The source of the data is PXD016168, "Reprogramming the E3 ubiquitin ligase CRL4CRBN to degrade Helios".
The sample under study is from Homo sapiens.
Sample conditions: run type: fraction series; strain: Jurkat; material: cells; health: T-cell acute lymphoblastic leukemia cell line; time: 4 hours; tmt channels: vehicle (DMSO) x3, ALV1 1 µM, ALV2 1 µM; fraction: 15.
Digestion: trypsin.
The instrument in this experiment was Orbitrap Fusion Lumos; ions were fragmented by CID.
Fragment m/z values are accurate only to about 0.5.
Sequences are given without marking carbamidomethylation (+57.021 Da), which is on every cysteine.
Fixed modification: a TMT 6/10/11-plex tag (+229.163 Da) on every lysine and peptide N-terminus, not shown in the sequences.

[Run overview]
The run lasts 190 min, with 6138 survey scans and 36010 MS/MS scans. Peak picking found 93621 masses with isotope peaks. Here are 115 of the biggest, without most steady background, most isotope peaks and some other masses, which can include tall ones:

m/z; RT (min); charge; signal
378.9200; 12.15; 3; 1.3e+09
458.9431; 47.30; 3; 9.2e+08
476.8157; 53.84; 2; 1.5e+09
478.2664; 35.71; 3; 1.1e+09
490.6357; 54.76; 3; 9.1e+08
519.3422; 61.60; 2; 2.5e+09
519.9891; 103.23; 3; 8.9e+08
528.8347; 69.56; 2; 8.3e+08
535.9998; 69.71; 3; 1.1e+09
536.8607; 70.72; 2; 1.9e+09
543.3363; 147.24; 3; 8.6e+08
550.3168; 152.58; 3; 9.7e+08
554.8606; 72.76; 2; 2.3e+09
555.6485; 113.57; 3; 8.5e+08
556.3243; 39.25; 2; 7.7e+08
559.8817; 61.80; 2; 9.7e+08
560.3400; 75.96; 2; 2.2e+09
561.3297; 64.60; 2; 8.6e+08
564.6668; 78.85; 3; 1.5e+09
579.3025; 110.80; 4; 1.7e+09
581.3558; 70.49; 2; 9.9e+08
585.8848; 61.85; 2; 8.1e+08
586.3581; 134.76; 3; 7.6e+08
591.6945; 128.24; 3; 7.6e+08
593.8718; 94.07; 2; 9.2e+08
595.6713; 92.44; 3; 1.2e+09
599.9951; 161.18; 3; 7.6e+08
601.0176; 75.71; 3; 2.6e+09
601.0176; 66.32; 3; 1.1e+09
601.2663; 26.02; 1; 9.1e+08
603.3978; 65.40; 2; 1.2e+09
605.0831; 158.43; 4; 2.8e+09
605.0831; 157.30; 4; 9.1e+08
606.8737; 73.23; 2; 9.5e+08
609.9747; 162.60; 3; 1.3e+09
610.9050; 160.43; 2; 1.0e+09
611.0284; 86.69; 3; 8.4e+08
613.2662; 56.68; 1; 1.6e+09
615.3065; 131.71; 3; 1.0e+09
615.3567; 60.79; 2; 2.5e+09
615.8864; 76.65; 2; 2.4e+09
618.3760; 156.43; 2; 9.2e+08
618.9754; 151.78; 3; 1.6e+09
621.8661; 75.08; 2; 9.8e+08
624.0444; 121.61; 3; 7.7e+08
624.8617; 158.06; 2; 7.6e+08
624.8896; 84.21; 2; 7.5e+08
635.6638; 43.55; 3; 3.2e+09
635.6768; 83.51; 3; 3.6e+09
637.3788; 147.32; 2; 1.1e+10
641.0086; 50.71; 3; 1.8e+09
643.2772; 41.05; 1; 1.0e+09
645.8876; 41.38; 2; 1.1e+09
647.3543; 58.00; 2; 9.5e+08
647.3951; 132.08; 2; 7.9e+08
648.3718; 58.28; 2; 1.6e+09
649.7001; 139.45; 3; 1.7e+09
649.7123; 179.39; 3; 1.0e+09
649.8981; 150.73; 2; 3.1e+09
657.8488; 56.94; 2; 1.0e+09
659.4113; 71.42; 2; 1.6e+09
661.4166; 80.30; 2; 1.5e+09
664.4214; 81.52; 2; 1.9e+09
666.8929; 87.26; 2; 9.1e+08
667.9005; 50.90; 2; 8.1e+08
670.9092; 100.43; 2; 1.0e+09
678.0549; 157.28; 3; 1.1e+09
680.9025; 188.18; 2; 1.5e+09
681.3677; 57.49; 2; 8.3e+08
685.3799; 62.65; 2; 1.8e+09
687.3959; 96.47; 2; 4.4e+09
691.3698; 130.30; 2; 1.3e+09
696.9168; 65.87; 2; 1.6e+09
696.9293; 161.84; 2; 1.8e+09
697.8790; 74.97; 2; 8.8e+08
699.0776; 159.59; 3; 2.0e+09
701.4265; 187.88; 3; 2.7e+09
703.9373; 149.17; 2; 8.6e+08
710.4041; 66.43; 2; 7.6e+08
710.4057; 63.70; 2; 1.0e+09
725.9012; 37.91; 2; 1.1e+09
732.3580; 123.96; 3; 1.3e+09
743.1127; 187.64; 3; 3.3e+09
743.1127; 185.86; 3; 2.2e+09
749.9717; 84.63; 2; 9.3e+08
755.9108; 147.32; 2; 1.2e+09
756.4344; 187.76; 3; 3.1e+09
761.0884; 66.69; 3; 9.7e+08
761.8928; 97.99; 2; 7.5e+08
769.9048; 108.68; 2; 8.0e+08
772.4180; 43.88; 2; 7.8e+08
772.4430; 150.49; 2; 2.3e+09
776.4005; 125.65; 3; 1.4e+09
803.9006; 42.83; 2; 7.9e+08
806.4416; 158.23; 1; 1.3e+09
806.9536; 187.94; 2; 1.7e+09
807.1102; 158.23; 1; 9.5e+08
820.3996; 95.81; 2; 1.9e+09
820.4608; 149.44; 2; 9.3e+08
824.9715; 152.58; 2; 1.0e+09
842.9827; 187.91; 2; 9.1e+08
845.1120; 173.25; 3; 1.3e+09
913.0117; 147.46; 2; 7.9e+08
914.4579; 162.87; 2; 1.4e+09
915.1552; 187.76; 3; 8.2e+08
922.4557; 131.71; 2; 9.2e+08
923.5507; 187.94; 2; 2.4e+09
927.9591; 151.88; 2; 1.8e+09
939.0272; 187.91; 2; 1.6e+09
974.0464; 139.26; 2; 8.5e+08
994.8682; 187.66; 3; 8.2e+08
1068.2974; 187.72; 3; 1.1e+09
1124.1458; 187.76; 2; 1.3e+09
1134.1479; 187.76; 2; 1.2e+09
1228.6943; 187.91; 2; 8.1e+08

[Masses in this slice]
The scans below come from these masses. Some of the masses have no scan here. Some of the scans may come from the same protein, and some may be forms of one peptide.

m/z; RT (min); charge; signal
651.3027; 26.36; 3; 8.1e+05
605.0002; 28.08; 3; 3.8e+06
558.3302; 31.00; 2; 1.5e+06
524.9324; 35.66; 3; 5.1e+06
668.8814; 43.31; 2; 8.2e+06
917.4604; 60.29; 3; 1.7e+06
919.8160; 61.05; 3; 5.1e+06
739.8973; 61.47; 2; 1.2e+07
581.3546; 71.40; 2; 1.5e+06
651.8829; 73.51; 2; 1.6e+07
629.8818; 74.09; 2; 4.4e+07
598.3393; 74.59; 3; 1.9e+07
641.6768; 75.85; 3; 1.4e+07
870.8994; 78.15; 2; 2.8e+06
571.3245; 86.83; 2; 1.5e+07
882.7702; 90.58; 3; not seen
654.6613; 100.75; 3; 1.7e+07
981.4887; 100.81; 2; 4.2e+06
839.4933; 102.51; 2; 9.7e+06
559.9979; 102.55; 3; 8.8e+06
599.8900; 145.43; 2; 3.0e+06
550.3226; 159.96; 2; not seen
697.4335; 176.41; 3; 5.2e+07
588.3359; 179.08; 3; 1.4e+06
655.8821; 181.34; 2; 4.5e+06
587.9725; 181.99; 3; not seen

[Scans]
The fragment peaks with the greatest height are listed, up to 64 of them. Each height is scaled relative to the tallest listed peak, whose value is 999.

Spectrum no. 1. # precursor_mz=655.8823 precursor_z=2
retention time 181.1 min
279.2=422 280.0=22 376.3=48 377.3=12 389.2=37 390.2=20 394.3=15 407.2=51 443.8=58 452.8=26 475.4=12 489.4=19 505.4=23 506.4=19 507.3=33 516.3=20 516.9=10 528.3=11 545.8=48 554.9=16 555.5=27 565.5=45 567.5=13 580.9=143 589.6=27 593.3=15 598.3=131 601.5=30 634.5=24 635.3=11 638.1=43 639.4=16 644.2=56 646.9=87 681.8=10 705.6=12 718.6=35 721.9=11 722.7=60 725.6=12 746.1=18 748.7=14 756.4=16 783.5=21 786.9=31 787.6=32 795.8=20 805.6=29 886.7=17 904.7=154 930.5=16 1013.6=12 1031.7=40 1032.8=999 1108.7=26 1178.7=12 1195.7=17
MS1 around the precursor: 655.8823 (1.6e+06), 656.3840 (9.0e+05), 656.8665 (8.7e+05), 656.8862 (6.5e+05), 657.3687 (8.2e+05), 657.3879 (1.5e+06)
Top candidate: VLIYSVQPY (prob. 99%)
Fragment ions:
- y2+, 279.2
- y3-H2O+, 389.2
- y3+, 407.2
- b3+, 555.5
- precursor-H2O++, 646.9
- b4+, 718.6
- b5-H2O+, 787.6
- b5+, 805.6
- b6+, 904.7
- b7+, 1032.8

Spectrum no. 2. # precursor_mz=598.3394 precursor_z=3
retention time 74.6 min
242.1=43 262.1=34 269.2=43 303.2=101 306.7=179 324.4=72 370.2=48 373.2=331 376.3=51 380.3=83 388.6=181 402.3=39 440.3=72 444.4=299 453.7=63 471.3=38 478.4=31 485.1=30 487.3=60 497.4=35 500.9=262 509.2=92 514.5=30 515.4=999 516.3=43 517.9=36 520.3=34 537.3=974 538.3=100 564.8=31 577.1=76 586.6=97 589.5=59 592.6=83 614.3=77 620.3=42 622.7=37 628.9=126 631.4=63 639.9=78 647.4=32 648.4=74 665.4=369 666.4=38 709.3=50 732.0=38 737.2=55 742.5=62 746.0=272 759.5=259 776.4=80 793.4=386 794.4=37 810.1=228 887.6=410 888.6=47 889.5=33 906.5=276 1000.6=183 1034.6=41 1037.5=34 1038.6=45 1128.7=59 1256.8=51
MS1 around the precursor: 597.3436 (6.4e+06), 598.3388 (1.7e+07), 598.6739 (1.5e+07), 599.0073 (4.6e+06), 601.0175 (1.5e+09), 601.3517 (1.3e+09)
Top candidate: ATIPFQLQQPHQR (prob. 99%)
Fragment ions:
- y4++, 269.2
- y2+, 303.2
- b4++, 306.7
- b5++, 380.3
- b2+, 402.3
- y3+, 440.3
- b6++, 444.4
- y7++, 453.7
- b3-H2O+, 497.4
- b7++, 500.9
- b3+, 515.4
- b3+ 13C, 516.3
- y8++, 517.9
- y4-NH3+, 520.3
- y4+, 537.3
- y4+ 13C, 538.3
- precursor-H2O+++, 592.6
- b9++, 628.9
- y10++, 639.9
- y5-H2O+, 647.4
- y5-NH3+, 648.4
- y5+, 665.4
- y5+ 13C, 666.4
- b11++, 746.0
- b5+, 759.5
- y6-NH3+, 776.4
- y6+, 793.4
- y6+ 13C, 794.4
- b12++, 810.1
- b6+, 887.6
- b6+ 13C, 888.6
- y7+, 906.5
- b7+, 1000.6
- y8+, 1034.6
- b8+, 1128.7
- b9+, 1256.8

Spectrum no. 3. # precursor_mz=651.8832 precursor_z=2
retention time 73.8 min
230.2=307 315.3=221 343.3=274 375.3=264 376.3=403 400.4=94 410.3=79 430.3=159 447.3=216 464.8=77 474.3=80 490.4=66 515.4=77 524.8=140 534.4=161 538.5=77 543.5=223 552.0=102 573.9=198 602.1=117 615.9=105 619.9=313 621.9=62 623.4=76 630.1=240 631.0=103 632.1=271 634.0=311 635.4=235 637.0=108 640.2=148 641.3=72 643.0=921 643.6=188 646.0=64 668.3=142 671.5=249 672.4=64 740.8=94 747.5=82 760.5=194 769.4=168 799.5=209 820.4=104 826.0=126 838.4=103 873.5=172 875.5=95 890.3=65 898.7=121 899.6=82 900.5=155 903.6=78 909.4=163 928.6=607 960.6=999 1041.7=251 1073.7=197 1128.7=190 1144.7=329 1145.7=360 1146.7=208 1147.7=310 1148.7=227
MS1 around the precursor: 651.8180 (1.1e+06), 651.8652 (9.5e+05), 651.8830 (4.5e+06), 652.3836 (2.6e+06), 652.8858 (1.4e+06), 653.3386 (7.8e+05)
Top candidate: ISLQQELSR (prob. 99%)
Fragment ions:
- a1+, 315.3
- b1+, 343.3
- y3+, 375.3
- b2+, 430.3
- a3+, 515.4
- b3+, 543.5
- precursor-H2O++, 643.0
- b4+, 671.5
- b4+ 13C, 672.4
- y6+, 760.5
- b5+, 799.5
- y7+, 873.5
- b6+, 928.6
- y8+, 960.6
- b7+, 1041.7
- b8+, 1128.7

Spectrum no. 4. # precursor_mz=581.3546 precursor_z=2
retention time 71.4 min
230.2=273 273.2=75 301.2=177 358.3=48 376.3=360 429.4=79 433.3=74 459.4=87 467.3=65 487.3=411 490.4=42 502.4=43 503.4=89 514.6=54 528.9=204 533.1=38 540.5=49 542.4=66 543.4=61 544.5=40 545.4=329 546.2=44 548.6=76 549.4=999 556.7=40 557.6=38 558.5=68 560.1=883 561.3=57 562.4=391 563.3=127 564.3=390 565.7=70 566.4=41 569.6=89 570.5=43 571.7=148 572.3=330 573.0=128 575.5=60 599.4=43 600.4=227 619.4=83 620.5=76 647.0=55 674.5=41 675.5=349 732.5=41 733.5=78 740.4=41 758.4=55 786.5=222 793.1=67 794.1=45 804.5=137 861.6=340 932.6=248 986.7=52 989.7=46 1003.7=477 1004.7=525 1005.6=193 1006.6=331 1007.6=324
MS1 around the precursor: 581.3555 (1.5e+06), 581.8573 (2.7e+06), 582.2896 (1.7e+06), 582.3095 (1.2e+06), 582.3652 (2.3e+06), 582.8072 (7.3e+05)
Top candidate: unidentified

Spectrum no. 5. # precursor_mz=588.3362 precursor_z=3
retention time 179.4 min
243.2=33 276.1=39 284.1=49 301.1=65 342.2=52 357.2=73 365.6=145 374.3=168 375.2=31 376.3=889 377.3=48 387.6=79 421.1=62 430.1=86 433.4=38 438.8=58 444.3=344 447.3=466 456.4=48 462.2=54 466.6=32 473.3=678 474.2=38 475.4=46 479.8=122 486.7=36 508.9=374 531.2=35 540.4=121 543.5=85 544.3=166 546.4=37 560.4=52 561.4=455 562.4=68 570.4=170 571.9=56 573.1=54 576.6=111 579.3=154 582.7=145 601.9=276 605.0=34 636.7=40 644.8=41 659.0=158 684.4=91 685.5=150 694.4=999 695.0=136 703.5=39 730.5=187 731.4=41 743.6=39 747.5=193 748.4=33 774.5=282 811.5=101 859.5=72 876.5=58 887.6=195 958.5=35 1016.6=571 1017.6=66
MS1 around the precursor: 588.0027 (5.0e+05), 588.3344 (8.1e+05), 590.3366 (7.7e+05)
Top candidate: LLSCALEWNAK (prob. 99%)
Fragment ions:
- y4++, 374.3
- y1+, 376.3
- y1+ 13C, 377.3
- y5++, 438.8
- b6++, 444.3
- y2+, 447.3
- b2+, 456.4
- b7++, 508.9
- b3+ or y3-H2O+, 543.5
- y3-NH3+, 544.3
- y3+, 561.4
- y3+ 13C, 562.4
- precursor-H2O+++, 582.7
- b8++ or y8-H2O++, 601.9
- b9++, 659.0
- b10-H2O++ or b4-H2O+, 685.5
- b10++, 694.4
- b4+, 703.5
- y4-NH3+, 730.5
- y4-NH3+ 13C, 731.4
- y4+, 747.5
- y4+ 13C, 748.4
- b5+, 774.5
- y5+, 876.5
- b6+, 887.6
- b7+, 1016.6
- b7+ 13C, 1017.6

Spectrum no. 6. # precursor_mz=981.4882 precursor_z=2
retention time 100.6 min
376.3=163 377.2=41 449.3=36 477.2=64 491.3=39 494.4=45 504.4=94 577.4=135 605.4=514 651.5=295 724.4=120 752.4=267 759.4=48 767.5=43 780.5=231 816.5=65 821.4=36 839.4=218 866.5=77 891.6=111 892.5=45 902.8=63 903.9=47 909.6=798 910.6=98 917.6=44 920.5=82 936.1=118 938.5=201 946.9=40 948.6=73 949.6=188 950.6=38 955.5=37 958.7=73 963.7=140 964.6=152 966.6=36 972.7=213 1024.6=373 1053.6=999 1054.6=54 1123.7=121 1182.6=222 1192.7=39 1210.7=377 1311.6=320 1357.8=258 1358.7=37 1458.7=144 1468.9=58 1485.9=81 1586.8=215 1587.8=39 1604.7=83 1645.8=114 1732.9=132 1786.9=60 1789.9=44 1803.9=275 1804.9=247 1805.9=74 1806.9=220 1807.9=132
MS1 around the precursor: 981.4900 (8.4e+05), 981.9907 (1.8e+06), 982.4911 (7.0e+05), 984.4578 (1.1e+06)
Top candidate: SCQFSVDEEFQK (prob. 99%)
Fragment ions:
- y1+, 376.3
- y1+ 13C, 377.2
- a2+, 449.3
- b2+, 477.2
- y2+, 504.4
- a3+, 577.4
- b3+, 605.4
- y3+, 651.5
- a4+, 724.4
- b4+, 752.4
- y4+, 780.5
- b5-H2O+, 821.4
- b5+, 839.4
- y5-H2O+, 891.6
- y5+, 909.6
- y5+ 13C, 910.6
- b6-H2O+, 920.5
- b6+, 938.5
- precursor-H2O++, 972.7
- y6+, 1024.6
- b7+, 1053.6
- b7+ 13C, 1054.6
- y7+, 1123.7
- b8+, 1182.6
- y8-H2O+, 1192.7
- y8+, 1210.7
- b9+, 1311.6
- y9+, 1357.8
- y9+ 13C, 1358.7
- b10+, 1458.7
- y10-NH3+, 1468.9
- y10+, 1485.9
- b11+, 1586.8
- b11+ 13C, 1587.8
- y11+, 1645.8

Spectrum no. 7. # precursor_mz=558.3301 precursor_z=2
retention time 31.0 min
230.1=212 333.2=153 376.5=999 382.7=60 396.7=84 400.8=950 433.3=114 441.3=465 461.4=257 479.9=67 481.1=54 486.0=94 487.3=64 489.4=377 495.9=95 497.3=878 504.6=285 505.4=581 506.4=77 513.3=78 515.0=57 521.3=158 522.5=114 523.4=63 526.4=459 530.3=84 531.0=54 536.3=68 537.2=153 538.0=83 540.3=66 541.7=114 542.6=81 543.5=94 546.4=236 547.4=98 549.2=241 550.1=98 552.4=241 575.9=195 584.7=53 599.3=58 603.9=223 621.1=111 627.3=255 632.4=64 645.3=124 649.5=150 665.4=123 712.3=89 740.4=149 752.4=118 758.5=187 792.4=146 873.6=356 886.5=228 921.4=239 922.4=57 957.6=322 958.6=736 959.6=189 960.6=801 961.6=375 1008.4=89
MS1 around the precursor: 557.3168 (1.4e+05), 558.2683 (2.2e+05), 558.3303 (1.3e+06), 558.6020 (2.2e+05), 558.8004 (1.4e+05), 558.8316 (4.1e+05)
Top candidate: unidentified

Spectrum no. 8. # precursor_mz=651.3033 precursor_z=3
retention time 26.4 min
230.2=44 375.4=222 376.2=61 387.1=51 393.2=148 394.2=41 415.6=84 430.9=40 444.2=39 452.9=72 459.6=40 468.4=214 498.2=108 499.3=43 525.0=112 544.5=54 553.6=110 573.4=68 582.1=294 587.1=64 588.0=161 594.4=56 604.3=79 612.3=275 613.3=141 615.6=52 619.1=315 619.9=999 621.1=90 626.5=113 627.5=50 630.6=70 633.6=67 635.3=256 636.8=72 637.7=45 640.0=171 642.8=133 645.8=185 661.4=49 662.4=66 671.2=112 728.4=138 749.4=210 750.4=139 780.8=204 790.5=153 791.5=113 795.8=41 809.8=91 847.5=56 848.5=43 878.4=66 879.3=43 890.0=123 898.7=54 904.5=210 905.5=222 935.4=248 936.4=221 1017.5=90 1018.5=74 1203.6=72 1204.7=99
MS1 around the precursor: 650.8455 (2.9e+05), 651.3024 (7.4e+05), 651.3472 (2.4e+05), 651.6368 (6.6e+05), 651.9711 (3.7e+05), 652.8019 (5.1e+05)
Top candidate: YPNGEGGLGEHNYCR (prob. 99%)
Fragment ions:
- y5++, 375.4
- b1+, 393.2
- b1+ 13C, 394.2
- b7++, 452.9
- y7++, 468.4
- y3+, 498.2
- y3+ 13C, 499.3
- y8++, 525.0
- y9-H2O++, 544.5
- y9++, 553.6
- y10++, 582.1
- b3+, 604.3
- y4+, 612.3
- y4+ 13C, 613.3
- b4+, 661.4
- b11++, 671.2
- y5+, 749.4
- y14++, 780.8
- b5+, 790.5
- b13++, 809.8
- b6+, 847.5
- y6+, 878.4
- y6+ 13C, 879.3
- b7+, 904.5
- y7+, 935.4
- b8+, 1017.5
- b8+ 13C, 1018.5
- b10+, 1203.6

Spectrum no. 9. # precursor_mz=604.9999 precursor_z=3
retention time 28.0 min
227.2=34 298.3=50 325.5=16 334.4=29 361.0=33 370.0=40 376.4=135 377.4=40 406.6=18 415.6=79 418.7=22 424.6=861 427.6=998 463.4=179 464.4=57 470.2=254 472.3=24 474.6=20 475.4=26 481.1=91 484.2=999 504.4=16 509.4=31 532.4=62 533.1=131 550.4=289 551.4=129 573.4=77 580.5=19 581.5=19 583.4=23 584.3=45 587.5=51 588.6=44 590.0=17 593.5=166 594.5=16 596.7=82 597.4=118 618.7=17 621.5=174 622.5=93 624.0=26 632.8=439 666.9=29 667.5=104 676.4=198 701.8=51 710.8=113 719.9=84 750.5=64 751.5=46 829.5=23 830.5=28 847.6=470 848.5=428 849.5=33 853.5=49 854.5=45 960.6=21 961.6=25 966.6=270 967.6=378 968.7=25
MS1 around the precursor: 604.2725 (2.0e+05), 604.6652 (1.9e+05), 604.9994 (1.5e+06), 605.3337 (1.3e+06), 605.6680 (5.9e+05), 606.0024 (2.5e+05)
Top candidate: AAHASADLPEASSK (prob. 99%)
Fragment ions:
- b5++, 334.4
- y1+, 376.4
- y1+ 13C, 377.4
- y6++, 424.6
- b7++, 427.6
- y2+, 463.4
- y2+ 13C, 464.4
- y7++, 481.1
- b8++, 484.2
- b3+, 509.4
- y3+, 550.4
- y3+ 13C, 551.4
- b4+, 580.5
- y4+, 621.5
- y4+ 13C, 622.5
- b5+, 667.5
- y5+, 750.5
- y6+, 847.6
- b7+, 853.5
- y7+, 960.6
- b8+, 966.6

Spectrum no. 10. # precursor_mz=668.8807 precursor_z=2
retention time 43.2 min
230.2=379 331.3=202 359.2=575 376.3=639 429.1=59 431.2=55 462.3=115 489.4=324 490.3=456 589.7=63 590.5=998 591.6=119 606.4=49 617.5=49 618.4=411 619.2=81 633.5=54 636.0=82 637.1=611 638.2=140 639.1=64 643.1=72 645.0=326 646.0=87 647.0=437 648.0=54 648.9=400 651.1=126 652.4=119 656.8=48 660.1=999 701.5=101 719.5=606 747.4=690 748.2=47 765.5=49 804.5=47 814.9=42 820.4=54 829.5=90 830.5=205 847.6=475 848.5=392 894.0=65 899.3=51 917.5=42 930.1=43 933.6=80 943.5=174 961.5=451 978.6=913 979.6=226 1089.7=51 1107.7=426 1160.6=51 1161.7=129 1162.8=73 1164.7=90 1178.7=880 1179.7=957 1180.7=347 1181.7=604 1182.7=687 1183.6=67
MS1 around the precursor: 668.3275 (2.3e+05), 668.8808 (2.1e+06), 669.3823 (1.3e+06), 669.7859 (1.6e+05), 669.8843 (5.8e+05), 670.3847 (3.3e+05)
Top candidate: EMQETLK (prob. 99%)
Fragment ions:
- a1+, 331.3
- b1+, 359.2
- y1+, 376.3
- a2+, 462.3
- y2+, 489.4
- b2+, 490.3
- y3+, 590.5
- y3+ 13C, 591.6
- b3+, 618.4
- b3+ 13C, 619.2
- precursor-H2O++, 660.1
- y4-H2O+, 701.5
- y4+, 719.5
- b4+, 747.4
- b4+ 13C, 748.2
- a5+, 820.4
- y5-H2O+, 829.5
- b5-H2O+ or y5-NH3+, 830.5
- y5+, 847.6
- a6+, 933.6
- b6-H2O+, 943.5
- b6+, 961.5
- y6+, 978.6
- y6+ 13C, 979.6

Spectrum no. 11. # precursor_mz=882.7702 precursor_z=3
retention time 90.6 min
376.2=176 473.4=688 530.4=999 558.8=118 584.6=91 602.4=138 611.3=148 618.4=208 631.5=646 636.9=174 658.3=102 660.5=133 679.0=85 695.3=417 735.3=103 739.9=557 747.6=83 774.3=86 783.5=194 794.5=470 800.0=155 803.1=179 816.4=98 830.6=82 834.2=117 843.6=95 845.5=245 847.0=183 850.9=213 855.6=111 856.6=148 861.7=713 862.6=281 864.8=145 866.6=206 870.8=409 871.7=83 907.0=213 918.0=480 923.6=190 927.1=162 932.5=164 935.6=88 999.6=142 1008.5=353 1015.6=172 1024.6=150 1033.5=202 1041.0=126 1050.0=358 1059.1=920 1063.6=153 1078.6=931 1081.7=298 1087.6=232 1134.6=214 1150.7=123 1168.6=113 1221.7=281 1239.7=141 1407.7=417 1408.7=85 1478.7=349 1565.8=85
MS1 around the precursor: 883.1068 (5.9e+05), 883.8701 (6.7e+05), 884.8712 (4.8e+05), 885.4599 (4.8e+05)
Top candidate: DWENASTTSSVASGTEYTGPK (prob. 99%)
Fragment ions:
- y1+, 376.2
- y2+, 473.4
- y3+, 530.4
- y4+, 631.5
- b3+, 660.5
- b11-H2O++, 695.3
- b12++, 739.9
- b4+ or b13-H2O++, 774.3
- b13++, 783.5
- y5+, 794.5
- b14-H2O++, 803.1
- b5+, 845.5
- b16-H2O++, 918.0
- y6+, 923.6
- b16++, 927.1
- b6+, 932.5
- b17-H2O++, 999.6
- b17++, 1008.5
- b7-H2O+, 1015.6
- y7+, 1024.6
- b7+, 1033.5
- y8-H2O+, 1063.6
- b19-H2O++, 1078.6
- y8+, 1081.7
- b19++, 1087.6
- b8+, 1134.6
- y9-H2O+, 1150.7
- y9+, 1168.6
- b9+ or y10-H2O+, 1221.7
- y10+, 1239.7
- b11+, 1407.7
- b11+ 13C, 1408.7
- b12+, 1478.7
- b13+, 1565.8

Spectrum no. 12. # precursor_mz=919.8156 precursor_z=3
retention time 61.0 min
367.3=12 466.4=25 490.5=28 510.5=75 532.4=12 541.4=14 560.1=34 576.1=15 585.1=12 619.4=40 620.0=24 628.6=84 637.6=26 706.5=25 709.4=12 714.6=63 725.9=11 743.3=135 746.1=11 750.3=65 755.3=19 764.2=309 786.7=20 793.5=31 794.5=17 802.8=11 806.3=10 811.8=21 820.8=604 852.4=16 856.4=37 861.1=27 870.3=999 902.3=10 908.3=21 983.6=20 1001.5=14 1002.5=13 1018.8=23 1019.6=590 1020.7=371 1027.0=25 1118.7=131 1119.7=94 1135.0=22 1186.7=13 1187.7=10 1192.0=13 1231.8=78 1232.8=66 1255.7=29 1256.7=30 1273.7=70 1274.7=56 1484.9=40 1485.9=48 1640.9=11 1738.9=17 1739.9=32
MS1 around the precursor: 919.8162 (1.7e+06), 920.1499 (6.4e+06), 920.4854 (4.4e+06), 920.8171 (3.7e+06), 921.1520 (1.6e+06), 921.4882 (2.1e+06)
Top candidate: NDHLTSTTSSPGVIVPESSENK (prob. 99%)
Fragment ions:
- y2+, 490.5
- y7++, 510.5
- y8++, 560.1
- y3+, 619.4
- b10-H2O++, 628.6
- b10++, 637.6
- y4+, 706.5
- b4+, 709.4
- b12++, 714.6
- y12++, 743.3
- b13++, 764.2
- y13++, 786.7
- b14++, 820.8
- b15-H2O++, 861.1
- b15++, 870.3
- y7+, 1019.6
- y7+ 13C, 1020.7
- y8+, 1118.7
- y8+ 13C, 1119.7
- b9+, 1186.7
- b9+ 13C, 1187.7
- y9+, 1231.8
- y9+ 13C, 1232.8
- b10-H2O+, 1255.7
- b10-NH3+, 1256.7
- b10+, 1273.7
- b10+ 13C, 1274.7
- y12+, 1484.9
- b15+, 1738.9

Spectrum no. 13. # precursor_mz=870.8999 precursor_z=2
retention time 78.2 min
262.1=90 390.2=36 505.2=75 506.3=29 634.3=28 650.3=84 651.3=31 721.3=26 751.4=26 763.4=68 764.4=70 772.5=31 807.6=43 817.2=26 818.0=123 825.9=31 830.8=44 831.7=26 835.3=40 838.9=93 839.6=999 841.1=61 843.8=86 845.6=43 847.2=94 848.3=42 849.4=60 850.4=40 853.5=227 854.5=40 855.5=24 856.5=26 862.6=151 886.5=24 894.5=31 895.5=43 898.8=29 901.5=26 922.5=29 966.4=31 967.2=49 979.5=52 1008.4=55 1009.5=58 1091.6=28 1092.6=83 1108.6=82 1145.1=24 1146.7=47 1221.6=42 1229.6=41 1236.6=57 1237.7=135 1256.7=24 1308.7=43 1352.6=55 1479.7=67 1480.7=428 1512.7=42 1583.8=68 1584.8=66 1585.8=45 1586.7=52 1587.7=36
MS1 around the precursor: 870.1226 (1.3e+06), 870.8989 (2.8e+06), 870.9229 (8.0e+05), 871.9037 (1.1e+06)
Top candidate: CMEIMNVEAGDSR (prob. 90%)
Fragment ions:
- y2+, 262.1
- b1+, 390.2
- y5+, 505.2
- y5+ 13C, 506.3
- y6+, 634.3
- b3+, 650.3
- b3+ 13C, 651.3
- b4+, 763.4
- y8+, 847.2
- y8+ 13C, 848.3
- precursor-NH3++, 862.6
- b5+, 894.5
- b6+, 1008.4
- y10+, 1091.6
- b8+, 1236.6
- b11+, 1479.7

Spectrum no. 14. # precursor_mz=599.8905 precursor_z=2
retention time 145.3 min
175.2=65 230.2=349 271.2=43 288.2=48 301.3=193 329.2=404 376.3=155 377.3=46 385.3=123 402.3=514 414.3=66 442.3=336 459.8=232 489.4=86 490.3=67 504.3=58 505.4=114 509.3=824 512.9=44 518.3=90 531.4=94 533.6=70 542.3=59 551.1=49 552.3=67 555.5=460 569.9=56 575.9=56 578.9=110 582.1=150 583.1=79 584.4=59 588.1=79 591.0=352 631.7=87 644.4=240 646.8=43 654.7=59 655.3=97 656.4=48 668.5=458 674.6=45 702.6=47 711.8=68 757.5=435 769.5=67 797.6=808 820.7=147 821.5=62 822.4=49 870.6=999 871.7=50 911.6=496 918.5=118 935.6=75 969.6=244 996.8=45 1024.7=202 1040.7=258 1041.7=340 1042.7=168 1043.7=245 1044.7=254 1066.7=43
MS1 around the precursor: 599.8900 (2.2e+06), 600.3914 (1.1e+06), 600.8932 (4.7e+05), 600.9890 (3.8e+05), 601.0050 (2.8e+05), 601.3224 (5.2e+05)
Top candidate: no peptide assigned

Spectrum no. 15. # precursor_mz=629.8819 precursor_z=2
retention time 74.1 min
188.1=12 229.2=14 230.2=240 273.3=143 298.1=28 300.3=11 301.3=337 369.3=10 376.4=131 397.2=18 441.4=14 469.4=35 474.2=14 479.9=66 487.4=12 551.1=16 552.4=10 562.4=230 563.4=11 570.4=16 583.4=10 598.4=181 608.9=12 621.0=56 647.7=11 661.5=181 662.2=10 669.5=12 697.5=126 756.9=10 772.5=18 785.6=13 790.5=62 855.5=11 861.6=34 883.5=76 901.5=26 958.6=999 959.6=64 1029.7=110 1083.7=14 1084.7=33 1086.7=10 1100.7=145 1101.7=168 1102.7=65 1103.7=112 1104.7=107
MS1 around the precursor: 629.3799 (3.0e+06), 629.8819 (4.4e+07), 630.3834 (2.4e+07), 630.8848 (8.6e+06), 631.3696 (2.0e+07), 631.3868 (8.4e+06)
Top candidate: APAEVWK (prob. 99%)
Fragment ions:
- a1+, 273.3
- b1+, 301.3
- y1+, 376.4
- b3+, 469.4
- y6++, 479.9
- y2+, 562.4
- y2+ 13C, 563.4
- b4+, 598.4
- precursor-H2O++, 621.0
- y3+, 661.5
- b5+, 697.5
- y4+, 790.5
- y5+, 861.6
- b6+, 883.5
- y6+, 958.6
- y6+ 13C, 959.6

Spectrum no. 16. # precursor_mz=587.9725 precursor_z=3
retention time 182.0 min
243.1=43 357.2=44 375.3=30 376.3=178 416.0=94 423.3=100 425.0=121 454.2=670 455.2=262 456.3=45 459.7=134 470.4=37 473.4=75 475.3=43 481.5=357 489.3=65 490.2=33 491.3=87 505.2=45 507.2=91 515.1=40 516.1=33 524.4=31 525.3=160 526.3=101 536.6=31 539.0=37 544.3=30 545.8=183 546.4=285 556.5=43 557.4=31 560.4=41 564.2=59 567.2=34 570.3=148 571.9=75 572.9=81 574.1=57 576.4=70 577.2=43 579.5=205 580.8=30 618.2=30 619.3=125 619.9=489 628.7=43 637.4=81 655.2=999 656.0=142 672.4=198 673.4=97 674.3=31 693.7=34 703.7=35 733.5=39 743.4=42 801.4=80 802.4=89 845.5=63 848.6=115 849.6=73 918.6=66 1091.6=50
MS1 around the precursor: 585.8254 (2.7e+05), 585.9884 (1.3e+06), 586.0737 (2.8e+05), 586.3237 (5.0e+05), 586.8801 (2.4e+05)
Top candidate: GEVFSVLEFAPSNH (prob. 99%)
Fragment ions:
- y3+, 357.2
- b6++, 425.0
- y4+, 454.2
- y4+ 13C, 455.2
- b7++, 481.5
- y9++ or y5-H2O+, 507.2
- y5+, 525.3
- b8++, 545.8
- b9++, 619.3
- b10++, 655.2
- y6+, 672.4
- y6+ 13C, 673.4
- y7+, 801.4
- b6+, 848.6
- b6+ 13C, 849.6

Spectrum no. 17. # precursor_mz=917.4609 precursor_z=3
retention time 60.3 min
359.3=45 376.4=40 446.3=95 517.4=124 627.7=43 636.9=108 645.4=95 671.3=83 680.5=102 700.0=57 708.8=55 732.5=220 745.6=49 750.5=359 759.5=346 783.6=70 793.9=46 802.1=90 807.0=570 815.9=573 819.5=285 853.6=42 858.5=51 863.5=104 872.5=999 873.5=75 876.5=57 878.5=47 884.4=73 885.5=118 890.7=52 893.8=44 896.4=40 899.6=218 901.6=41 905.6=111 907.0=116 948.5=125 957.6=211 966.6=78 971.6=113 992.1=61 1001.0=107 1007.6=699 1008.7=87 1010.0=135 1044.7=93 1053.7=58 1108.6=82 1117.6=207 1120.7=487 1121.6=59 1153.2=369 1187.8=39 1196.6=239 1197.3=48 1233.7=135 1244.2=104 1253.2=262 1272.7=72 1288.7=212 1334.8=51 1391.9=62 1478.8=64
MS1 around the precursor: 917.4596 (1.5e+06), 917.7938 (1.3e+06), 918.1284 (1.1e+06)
Top candidate: SSHLEETGSDSGTLLSTSSQASLAR (prob. 99%)
Fragment ions:
- y3+, 359.3
- a2+, 376.4
- y4+, 446.3
- y5+, 517.4
- b10++, 636.9
- y6+, 645.4
- b11++, 680.5
- b12-H2O++, 700.0
- b12++, 708.8
- y7+, 732.5
- b13-H2O++, 750.5
- b13++, 759.5
- b5+, 783.6
- b14-H2O++, 807.0
- b14++, 815.9
- y8+, 819.5
- b15-H2O++, 863.5
- b15++, 872.5
- b16-H2O++, 907.0
- b17-H2O++, 957.6
- b17++, 966.6
- b18-H2O++, 1001.0
- y10+, 1007.6
- y10+ 13C, 1008.7
- b18++, 1010.0
- b19-H2O++, 1044.7
- b19++, 1053.7
- b20-H2O++, 1108.6
- b20++, 1117.6
- y11+, 1120.7
- y11+ 13C, 1121.6
- b21++, 1153.2
- b22-H2O++, 1187.8
- b22++, 1196.6
- y12+, 1233.7
- b23-H2O++, 1244.2
- b23++, 1253.2
- b10+, 1272.7
- b24++, 1288.7
- y13+, 1334.8
- y14+, 1391.9
- y15+, 1478.8

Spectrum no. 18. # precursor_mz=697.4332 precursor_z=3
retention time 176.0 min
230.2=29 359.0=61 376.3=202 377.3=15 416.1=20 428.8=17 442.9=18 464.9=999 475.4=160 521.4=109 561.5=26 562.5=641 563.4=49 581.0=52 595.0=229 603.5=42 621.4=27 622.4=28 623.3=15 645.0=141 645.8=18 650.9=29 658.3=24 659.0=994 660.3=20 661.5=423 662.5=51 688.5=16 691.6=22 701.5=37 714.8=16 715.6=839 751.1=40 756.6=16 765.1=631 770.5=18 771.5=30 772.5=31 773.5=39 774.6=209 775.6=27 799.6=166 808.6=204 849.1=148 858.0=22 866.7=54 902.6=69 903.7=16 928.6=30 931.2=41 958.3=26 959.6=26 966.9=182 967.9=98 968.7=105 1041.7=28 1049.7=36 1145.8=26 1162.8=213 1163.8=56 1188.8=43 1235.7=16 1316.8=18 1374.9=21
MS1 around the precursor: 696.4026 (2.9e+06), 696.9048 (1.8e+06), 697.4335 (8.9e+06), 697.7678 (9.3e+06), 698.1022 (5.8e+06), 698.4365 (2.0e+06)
Top candidate: EKPDIFQLVSVK (prob. 99%)
Fragment ions:
- b2++, 359.0
- y1+, 376.3
- y1+ 13C, 377.3
- b4++, 464.9
- y2+, 475.4
- b5++, 521.4
- y3+, 562.5
- y3+ 13C, 563.4
- b6++, 595.0
- b7++, 659.0
- y4+, 661.5
- y4+ 13C, 662.5
- precursor-H2O+++, 691.6
- b8++, 715.6
- b9++, 765.1
- y5+, 774.6
- y5+ 13C, 775.6
- b10-H2O++, 799.6
- b10++, 808.6
- b11-H2O++, 849.1
- y11++, 866.7
- y6+, 902.6
- y6+ 13C, 903.7
- b4+, 928.6
- b5+, 1041.7
- y7+, 1049.7
- y8-NH3+, 1145.8
- y8+, 1162.8
- y8+ 13C, 1163.8
- b6+, 1188.8
- b7+, 1316.8
- y10+, 1374.9

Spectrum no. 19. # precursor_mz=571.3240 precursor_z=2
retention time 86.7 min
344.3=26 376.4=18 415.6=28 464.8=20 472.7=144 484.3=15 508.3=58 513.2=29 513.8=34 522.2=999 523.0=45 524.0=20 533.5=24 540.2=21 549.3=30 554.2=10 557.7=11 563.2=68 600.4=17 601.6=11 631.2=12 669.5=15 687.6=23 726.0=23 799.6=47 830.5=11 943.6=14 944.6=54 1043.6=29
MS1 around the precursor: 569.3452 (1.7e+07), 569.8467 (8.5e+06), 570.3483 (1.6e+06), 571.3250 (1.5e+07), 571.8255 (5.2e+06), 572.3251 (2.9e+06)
Top candidate: no confident match

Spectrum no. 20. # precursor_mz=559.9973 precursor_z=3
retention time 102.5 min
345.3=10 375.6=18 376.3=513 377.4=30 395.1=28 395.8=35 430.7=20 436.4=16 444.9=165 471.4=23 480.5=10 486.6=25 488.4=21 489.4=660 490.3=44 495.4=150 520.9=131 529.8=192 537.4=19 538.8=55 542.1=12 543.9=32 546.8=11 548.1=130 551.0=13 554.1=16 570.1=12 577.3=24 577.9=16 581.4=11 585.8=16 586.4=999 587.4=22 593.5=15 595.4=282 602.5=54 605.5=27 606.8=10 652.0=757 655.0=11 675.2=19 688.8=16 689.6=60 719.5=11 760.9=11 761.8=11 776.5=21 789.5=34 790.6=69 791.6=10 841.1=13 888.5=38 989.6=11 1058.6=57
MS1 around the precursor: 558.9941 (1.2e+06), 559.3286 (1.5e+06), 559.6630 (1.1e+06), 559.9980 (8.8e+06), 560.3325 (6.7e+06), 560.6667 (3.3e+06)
Top candidate: ESTQNVTSLLK (prob. 99%)
Fragment ions:
- y1+, 376.3
- y1+ 13C, 377.4
- b6++, 444.9
- y2-H2O+, 471.4
- y2+, 489.4
- y2+ 13C, 490.3
- b7++, 495.4
- b8-H2O++, 529.8
- b8++, 538.8
- b9-H2O++, 586.4
- b9++, 595.4
- y3+, 602.5
- b10++, 652.0
- y4+, 689.6
- b5+, 789.5
- y5+, 790.6
- y5+ 13C, 791.6
- b6+, 888.5
- b7+, 989.6
- b8-H2O+, 1058.6

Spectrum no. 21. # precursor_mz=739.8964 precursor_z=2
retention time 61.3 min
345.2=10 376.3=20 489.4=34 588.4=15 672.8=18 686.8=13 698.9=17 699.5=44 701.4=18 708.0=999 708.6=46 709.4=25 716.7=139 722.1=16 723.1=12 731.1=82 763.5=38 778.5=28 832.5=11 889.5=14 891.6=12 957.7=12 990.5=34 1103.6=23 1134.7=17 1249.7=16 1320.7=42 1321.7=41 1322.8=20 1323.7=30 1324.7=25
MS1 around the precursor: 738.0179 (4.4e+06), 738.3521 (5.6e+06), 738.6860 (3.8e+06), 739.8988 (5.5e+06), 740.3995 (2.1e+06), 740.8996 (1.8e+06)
Top candidate: GLNSDQLSM(ox)LR (prob. 60%) / something else (prob. 40%)
Fragment ions:
- b5-NH3+, 699.5
- b5+, 716.7
- precursor-H2O++, 731.1
- y6+, 763.5

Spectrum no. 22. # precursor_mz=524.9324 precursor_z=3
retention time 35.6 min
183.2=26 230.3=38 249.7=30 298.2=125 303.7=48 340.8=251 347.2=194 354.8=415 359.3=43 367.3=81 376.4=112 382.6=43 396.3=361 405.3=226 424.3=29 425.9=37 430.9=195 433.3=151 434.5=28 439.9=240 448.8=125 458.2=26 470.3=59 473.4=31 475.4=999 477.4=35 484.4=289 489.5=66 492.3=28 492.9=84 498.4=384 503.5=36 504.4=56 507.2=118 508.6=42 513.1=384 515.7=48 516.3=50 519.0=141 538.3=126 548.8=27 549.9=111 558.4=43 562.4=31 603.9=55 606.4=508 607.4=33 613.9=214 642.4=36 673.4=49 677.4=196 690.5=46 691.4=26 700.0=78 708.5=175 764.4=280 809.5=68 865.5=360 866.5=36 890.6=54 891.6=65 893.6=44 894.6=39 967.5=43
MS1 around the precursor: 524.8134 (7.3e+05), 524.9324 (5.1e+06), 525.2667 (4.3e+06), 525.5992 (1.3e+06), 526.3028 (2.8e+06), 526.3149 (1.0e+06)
Top candidate: HMPITSAMQGDR (prob. 99%)
Fragment ions:
- b3++, 298.2
- y5++, 303.7
- y3+, 347.2
- b4++, 354.8
- b1+, 367.3
- b5++, 405.3
- y8++, 433.3
- b6-H2O++, 439.9
- b6++, 448.8
- a2+, 470.3
- y4+, 475.4
- b7++, 484.4
- b2+, 498.4
- precursor-H2O+++, 519.0
- y10++, 538.3
- b8++, 549.9
- y11++, 603.9
- y5+, 606.4
- y5+ 13C, 607.4
- b9++, 613.9
- b10++, 642.4
- y6+, 677.4
- b4-H2O+, 690.5
- b4-H2O+ 13C, 691.4
- b11++, 700.0
- b4+, 708.5
- y7+, 764.4
- b5+, 809.5
- y8+, 865.5
- y8+ 13C, 866.5
- b7+, 967.5

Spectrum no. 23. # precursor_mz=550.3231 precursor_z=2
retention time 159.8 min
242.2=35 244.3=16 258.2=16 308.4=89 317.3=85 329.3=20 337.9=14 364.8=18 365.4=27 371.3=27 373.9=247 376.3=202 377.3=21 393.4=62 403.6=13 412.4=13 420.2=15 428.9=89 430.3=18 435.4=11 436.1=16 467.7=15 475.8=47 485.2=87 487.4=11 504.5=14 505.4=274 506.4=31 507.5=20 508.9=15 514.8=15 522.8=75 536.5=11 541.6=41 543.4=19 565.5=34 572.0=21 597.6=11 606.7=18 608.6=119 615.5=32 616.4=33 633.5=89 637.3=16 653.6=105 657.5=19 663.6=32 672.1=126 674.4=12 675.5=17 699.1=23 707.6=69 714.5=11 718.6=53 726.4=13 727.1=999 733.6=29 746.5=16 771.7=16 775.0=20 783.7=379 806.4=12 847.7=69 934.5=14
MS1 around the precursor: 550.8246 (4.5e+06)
Top candidate: not identified

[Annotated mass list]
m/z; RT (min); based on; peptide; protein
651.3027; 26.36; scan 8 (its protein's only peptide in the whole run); YPNGEGGLGEHNYCR; KREMEN1 (rests on one peptide)
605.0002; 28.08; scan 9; AAHASADLPEASSK; PRRC2B
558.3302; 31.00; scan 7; no label; -
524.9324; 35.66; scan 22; HMPITSAMQGDR; EEFSEC
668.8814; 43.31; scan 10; EMQETLK; GOLGA4
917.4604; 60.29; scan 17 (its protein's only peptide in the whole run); SSHLEETGSDSGTLLSTSSQASLAR; ARHGAP21 (rests on one peptide)
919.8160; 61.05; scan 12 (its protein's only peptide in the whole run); NDHLTSTTSSPGVIVPESSENK; GMNN (rests on one peptide)
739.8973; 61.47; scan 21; GLNSDQLSM(ox)LR (uncertain); STAT2, if the peptide is right
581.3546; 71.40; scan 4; no label; -
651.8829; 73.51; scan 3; ISLQQELSR; GOLGA4
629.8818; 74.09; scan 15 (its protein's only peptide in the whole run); APAEVWK; TSR3 (rests on one peptide)
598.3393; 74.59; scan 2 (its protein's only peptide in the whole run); ATIPFQLQQPHQR; FAM117A (rests on one peptide)
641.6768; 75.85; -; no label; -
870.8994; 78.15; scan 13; CMEIMNVEAGDSR; C1GALT1
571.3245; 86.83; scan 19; no label; -
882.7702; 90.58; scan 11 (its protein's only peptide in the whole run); DWENASTTSSVASGTEYTGPK; CAMSAP2 (rests on one peptide)
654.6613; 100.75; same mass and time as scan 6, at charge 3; SCQFSVDEEFQK; GTF2E2
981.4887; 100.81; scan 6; SCQFSVDEEFQK; GTF2E2
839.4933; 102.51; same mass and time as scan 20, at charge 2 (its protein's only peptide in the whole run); ESTQNVTSLLK; SNX29 (rests on one peptide)
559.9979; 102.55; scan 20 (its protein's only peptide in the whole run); ESTQNVTSLLK; SNX29 (rests on one peptide)
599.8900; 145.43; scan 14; no label; -
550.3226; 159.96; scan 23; no label; -
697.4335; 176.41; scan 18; EKPDIFQLVSVK; WDR75
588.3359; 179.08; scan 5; LLSCALEWNAK; WDR75
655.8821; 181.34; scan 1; VLIYSVQPY; STAT2
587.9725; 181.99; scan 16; GEVFSVLEFAPSNH; UBE2O

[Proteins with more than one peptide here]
- Scans 3 and 10: 2 peptides of Golgin subfamily A member 4 (GOLGA4, Q13439). These scans cover residues 453-461 and 965-971 of its 2230 residues.
- Scans 5 and 18: 2 peptides of WD repeat-containing protein 75 (WDR75, Q8IWA0). These scans cover residues 122-133 and 570-580 of its 830 residues.